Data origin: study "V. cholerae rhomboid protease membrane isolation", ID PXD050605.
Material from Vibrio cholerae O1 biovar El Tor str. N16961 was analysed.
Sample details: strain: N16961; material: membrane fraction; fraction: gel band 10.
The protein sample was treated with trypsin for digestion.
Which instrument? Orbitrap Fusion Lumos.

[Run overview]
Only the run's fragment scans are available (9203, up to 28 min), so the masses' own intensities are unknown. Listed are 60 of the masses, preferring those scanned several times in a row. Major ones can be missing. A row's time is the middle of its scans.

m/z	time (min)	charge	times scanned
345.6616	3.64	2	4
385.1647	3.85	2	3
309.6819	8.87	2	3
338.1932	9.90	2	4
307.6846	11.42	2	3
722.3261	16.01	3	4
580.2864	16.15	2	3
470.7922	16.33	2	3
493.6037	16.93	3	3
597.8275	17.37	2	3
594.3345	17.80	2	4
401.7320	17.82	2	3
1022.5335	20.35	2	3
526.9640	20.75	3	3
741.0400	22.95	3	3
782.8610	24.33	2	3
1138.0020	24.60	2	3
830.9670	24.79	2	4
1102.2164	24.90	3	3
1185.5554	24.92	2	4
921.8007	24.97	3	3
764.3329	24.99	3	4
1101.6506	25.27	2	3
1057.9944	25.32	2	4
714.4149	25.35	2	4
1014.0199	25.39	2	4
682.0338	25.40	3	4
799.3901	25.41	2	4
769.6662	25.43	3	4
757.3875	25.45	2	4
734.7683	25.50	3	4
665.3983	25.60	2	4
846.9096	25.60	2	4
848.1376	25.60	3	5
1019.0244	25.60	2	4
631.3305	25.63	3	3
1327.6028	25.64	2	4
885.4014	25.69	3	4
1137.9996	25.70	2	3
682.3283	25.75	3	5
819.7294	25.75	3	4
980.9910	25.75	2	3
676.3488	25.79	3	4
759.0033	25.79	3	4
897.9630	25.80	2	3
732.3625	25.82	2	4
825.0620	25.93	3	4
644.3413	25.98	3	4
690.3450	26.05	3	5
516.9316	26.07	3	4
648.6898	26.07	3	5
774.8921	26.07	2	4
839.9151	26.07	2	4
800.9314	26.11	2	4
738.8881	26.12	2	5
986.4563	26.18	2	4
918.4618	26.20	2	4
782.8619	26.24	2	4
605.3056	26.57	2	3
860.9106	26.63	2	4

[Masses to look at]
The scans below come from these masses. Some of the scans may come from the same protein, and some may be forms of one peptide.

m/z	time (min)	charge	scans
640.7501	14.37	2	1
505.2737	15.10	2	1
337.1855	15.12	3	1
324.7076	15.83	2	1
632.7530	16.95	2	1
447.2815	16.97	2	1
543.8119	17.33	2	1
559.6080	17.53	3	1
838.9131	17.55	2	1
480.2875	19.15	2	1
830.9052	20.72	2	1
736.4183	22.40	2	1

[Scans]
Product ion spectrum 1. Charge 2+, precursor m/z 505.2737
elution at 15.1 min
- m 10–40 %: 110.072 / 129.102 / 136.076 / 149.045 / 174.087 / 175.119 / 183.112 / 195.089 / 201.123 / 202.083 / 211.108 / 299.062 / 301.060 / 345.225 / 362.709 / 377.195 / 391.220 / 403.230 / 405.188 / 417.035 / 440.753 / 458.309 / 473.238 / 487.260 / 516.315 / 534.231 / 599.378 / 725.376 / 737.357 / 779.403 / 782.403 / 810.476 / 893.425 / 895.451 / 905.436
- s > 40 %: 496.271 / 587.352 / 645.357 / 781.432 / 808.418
Assignment: EVGHELGLR (prob. 99%)
From: Pyrimidine/purine nucleotide 5'-monophosphate nucleosidase (VC_0899, Q9KTK3)
Assigned peaks:
175.119: y1+
345.225: y3+
458.309: y4+
587.352: y5+
362.709: y6++
781.432: y7+
391.220: y7++
440.753: y8++
211.108: b2-H2O+
405.188: b4-H2O+
534.231: b5-H2O+
201.123: a2+
496.271: precursor-H2O++
195.089: int GH
110.072: imm H
Probably co-isolated: NSYEIVER [z=2] - b2+ 202.083, y3+ 403.230, y4+ 516.315, y5+ 645.357, y6+ 808.418, y7+ 895.451

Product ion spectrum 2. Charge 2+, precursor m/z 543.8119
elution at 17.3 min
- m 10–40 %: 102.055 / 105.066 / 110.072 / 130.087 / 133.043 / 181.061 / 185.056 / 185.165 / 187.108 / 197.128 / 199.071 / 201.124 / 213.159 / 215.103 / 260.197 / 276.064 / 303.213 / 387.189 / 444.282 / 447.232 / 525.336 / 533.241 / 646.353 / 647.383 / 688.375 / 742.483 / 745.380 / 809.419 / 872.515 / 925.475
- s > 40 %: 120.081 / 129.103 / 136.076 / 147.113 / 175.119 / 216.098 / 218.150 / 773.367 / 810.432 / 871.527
Assignment: SQEQIQLIK (prob. 99%)
From: Uncharacterized protein (VC_2497, Q9KP78)
Assigned peaks:
147.113: y1+
260.197: y2+
742.483: y6+
871.527: y7+
216.098: b2+
129.103: y1-H2O+
130.087: y1-NH3+
199.071: b2-NH3+
809.419: b7-H2O+
102.055: imm E

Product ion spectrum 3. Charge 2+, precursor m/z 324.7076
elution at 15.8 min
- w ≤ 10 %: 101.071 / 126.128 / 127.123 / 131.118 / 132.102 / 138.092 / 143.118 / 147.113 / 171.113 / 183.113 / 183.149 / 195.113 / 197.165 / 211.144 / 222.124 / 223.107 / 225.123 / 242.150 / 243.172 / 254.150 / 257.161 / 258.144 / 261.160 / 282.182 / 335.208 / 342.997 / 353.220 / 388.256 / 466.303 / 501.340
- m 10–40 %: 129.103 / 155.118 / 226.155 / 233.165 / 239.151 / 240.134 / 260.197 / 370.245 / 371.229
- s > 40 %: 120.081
Assignment: not identified

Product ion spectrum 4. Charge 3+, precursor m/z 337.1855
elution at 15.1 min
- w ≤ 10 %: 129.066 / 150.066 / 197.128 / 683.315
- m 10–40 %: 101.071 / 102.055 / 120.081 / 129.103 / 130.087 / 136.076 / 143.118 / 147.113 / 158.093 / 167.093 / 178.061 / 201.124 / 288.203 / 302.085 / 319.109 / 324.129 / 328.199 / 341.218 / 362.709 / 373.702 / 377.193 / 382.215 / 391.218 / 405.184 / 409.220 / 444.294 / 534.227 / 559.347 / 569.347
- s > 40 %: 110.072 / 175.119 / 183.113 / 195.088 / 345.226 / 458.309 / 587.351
The same neutral mass as scan 1, in a different charge state and at about the same time. Shared peaks include scan 1's y1+, y3+, y4+, y5+, y6++ and y7++.
Assignment: EVGHELGLR (prob. 99%)
From: Pyrimidine/purine nucleotide 5'-monophosphate nucleosidase (VC_0899, Q9KTK3)
Assigned peaks:
175.119: y1+
288.203: y2+
345.226: y3+
458.309: y4+
587.351: y5+
362.709: y6++
391.218: y7++
158.093: y1-NH3+
328.199: y3-NH3+
569.347: y5-H2O+
382.215: y7-H2O++
405.184: b4-H2O+
534.227: b5-H2O+
102.055: a1+
201.124: a2+
167.093: int GH-CO
195.088: int GH
324.129: int GHE
110.072: imm H

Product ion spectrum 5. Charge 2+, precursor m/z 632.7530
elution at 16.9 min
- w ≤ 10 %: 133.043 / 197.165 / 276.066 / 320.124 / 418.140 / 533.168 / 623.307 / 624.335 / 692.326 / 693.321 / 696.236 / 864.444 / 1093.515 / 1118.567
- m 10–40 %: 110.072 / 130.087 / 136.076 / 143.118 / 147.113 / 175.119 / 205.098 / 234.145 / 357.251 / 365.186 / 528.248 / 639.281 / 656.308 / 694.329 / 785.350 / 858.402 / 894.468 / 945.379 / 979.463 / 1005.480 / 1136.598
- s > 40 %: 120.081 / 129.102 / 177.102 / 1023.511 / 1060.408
Assignment: GFDC[Carbamidomethyl]EQYMSK (prob. 99%)
From: 3-oxoacyl-[acyl-carrier-protein] synthase 2 (fabF, Q9KQH9)
Assigned peaks:
147.113: y1+
234.145: y2+
365.186: y3+
528.248: y4+
656.308: y5+
785.350: y6+
945.379: y7+
1060.408: y8+
205.098: b2+
320.124: b3+
129.102: y1-H2O+
130.087: y1-NH3+
639.281: y5-NH3+
177.102: a2+
276.066: int DC[Carbamidomethyl]
418.140: int C[Carbamidomethyl]EQ
533.168: int DC[Carbamidomethyl]EQ
120.081: imm F
133.043: imm C(cam)
136.076: imm Y

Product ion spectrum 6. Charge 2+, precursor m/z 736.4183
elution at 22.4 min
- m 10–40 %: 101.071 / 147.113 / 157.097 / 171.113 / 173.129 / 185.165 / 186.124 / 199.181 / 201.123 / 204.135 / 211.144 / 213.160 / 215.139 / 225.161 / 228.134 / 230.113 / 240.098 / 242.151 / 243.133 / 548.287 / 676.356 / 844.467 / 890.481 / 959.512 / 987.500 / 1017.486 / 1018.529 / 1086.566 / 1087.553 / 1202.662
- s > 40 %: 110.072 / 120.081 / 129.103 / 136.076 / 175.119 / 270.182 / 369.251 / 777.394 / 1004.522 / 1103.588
Assignment: GVIVVNLTQC[Carbamidomethyl]LAGK (prob. 99%)
From: L-asparaginase 1 (VC_1995, Q9KQK3)
Assigned peaks:
147.113: y1+
204.135: y2+
548.287: y5+
777.394: y7+
890.481: y8+
1004.522: y9+
1103.588: y10+
1202.662: y11+
157.097: b2+
270.182: b3+
369.251: b4+
186.124: y2-H2O+
987.500: y9-NH3+
1086.566: y10-NH3+
129.103: a2+
185.165: int VI-CO
213.160: int VI
215.139: int LT
228.134: int NL
230.113: int TQ
242.151: int LAG
101.071: imm Q

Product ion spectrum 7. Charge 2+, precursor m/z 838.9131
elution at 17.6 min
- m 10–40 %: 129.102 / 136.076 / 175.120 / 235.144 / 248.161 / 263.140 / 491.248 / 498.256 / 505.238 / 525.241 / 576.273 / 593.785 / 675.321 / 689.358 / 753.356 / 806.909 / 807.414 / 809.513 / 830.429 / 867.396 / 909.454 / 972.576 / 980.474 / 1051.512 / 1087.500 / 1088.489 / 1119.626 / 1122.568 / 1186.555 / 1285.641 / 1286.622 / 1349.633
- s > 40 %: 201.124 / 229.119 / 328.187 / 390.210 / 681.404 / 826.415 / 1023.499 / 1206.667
Assignment: DIVYVNM[Oxidation]HLADSQR (prob. 90%)
From: Pyrimidine/purine nucleotide 5'-monophosphate nucleosidase (VC_0899, Q9KTK3)
Assigned peaks:
175.120: y1+
390.210: y3+
505.238: y4+
576.273: y5+
689.358: y6+
826.415: y7+
1087.500: y9+
1186.555: y10+
593.785: y10++
1349.633: y11+
675.321: y11++
229.119: b2+
328.187: b3+
491.248: b4+
909.454: y8-CH4SO+
1023.499: y9-CH4SO+
1122.568: y10-CH4SO+
201.124: a2+
806.909: precursor-CH4SO++
235.144: int VY-CO
263.140: int VY
136.076: imm Y
807.414: precursor-CH4SO++ isotope

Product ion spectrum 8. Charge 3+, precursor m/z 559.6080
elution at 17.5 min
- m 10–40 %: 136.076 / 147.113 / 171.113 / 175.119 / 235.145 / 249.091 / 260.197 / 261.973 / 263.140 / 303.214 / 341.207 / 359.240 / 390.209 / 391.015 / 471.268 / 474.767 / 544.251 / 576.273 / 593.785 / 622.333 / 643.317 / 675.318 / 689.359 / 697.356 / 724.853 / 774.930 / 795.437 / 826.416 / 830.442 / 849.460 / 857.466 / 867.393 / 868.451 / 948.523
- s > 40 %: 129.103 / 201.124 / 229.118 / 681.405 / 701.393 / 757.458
Same neutral mass as scan 7, at another charge and at about the same time. The peaks in common include that scan's b2+, y1+, y3+, y5+, y6+, y7+, y10++ and y11++.
Assignment: DIVYVNM[Oxidation]HLADSQR (prob. 99%)
From: Pyrimidine/purine nucleotide 5'-monophosphate nucleosidase (VC_0899, Q9KTK3)
Assigned peaks:
175.119: y1+
390.209: y3+
576.273: y5+
689.359: y6+
826.416: y7+
544.251: y9++
593.785: y10++
675.318: y11++
724.853: y12++
229.118: b2+
643.317: y11-CH4SO++
201.124: a2+
136.076: imm Y
Probably co-isolated: VAVNLFGDKR [z=2] - b2+ 171.113, y2+ 303.214, y5+ 622.333, b7+ 701.393, y7+ 849.460, y8+ 948.523

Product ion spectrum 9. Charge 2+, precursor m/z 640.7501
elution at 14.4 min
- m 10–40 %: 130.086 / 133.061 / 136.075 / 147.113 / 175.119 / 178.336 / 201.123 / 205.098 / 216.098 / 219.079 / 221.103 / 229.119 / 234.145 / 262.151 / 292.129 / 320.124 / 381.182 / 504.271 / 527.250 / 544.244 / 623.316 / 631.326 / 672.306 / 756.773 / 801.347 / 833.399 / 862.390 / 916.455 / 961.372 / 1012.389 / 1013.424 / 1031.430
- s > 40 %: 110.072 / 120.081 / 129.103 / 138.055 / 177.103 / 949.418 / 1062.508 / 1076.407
Compared with scan 5, this peptide measures about 15.99 Da heavier. Shared peaks include that scan's b2+, b3+, y1+ and y2+. Shifted by that mass: that scan's y3+ to 381.182, y4+ to 544.244, y5+ to 672.306, y6+ to 801.347, y7+ to 961.372.
Assignment: GFDC[Carbamidomethyl]EQYM[Oxidation]SK (prob. 99%)
From: 3-oxoacyl-[acyl-carrier-protein] synthase 2 (fabF, Q9KQH9)
Assigned peaks:
147.113: y1+
234.145: y2+
381.182: y3+
544.244: y4+
672.306: y5+
801.347: y6+
961.372: y7+
1076.407: y8+
205.098: b2+
320.124: b3+
129.103: y1-H2O+
130.086: y1-NH3+
177.103: a2+
292.129: a3+
120.081: imm F
136.075: imm Y

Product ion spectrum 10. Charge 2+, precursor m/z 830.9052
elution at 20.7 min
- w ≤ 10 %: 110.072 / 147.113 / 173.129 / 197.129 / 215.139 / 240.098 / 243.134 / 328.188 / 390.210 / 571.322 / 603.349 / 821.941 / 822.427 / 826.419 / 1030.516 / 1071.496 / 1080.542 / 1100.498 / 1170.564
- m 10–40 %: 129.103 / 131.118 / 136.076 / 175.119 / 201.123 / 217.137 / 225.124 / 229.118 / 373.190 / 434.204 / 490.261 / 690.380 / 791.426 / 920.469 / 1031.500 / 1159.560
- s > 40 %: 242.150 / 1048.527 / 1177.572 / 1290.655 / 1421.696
Relative to scan 8, this peptide measures about 16.01 Da lighter. Shared peaks include scan 8's b2+, y1+, y3+ and y7+.
Assignment: DIVYVNMHLADSQR (prob. 99%)
From: Pyrimidine/purine nucleotide 5'-monophosphate nucleosidase (VC_0899, Q9KTK3)
Assigned peaks:
175.119: y1+
390.210: y3+
826.419: y7+
1071.496: y9+
1170.564: y10+
229.118: b2+
328.188: b3+
373.190: y3-NH3+
201.123: a2+
110.072: imm H
136.076: imm Y

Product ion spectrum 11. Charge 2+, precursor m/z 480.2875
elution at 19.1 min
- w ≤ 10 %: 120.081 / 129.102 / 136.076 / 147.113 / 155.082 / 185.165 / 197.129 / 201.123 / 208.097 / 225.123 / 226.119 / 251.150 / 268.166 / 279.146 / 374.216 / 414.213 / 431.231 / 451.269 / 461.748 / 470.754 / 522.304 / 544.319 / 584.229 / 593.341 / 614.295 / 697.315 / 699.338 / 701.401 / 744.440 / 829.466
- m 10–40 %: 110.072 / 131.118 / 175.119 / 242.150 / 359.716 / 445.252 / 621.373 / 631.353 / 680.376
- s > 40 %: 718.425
Assignment: LQPGLYIR (prob. 98%)
From: Uncharacterized protein (VC_2497, Q9KP78)
Assigned peaks:
175.119: y1+
451.269: y3+
621.373: y5+
718.425: y6+
359.716: y6++
242.150: b2+
701.401: y6-NH3+
225.123: b2-NH3+
155.082: int PG
226.119: int QP
268.166: int PGL
431.231: int PGLY
136.076: imm Y
Probably co-isolated: ENDPQLLSVAAQR [z=3] - y3+ 374.216, y4+ 445.252, y5+ 544.319, b5+ 584.229, y6+ 631.353, b6+ 697.315, y7+ 744.440

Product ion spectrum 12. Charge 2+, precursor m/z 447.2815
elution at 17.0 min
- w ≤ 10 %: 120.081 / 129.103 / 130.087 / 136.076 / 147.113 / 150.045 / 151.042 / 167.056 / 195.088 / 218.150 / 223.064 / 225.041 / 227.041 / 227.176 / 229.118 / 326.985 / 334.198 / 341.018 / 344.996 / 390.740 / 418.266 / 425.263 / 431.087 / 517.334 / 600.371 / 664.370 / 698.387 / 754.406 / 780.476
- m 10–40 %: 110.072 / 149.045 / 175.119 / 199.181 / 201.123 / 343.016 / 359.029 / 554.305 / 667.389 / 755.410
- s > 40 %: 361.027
Assignment: LLIEHIR (prob. 98%)
From: Transcriptional regulator, LysR family (VC_A0982, Q9KKW8)
Assigned peaks:
175.119: y1+
425.263: y3+
554.305: y4+
667.389: y5+
334.198: y5++
780.476: y6+
390.740: y6++
227.176: b2+
199.181: a2+
110.072: imm H

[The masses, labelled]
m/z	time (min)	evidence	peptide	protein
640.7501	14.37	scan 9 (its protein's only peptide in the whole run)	GFDC[Carbamidomethyl]EQYM[Oxidation]SK	fabF (rests on one peptide)
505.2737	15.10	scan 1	EVGHELGLR	Pyrimidine/purine nucleotide 5'-monophosphate nucleosidase (Q9KTK3)
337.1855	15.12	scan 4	EVGHELGLR	Pyrimidine/purine nucleotide 5'-monophosphate nucleosidase (Q9KTK3)
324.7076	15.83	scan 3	unassigned	-
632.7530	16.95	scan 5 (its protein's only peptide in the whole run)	GFDC[Carbamidomethyl]EQYMSK	fabF (rests on one peptide)
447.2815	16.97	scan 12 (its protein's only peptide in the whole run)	LLIEHIR	Transcriptional regulator, LysR family (Q9KKW8) (rests on one peptide)
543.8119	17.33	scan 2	SQEQIQLIK	Uncharacterized protein (Q9KP78)
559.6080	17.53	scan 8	DIVYVNM[Oxidation]HLADSQR	Pyrimidine/purine nucleotide 5'-monophosphate nucleosidase (Q9KTK3)
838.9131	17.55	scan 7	DIVYVNM[Oxidation]HLADSQR	Pyrimidine/purine nucleotide 5'-monophosphate nucleosidase (Q9KTK3)
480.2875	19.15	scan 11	LQPGLYIR	Uncharacterized protein (Q9KP78)
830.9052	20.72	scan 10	DIVYVNMHLADSQR	Pyrimidine/purine nucleotide 5'-monophosphate nucleosidase (Q9KTK3)
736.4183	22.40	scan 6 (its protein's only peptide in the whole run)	GVIVVNLTQC[Carbamidomethyl]LAGK	L-asparaginase 1 (Q9KQK3) (rests on one peptide)

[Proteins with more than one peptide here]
- Scans 1, 4, 7, 8 and 10: 2 peptides of Pyrimidine/purine nucleotide 5'-monophosphate nucleosidase (VC_0899, Q9KTK3). These scans cover residues 108-121 and 171-179 of its 457 residues.
- Scans 2 and 11: 2 peptides of Uncharacterized protein (VC_2497, Q9KP78). These scans cover residues 11-18 and 37-45 of its 417 residues.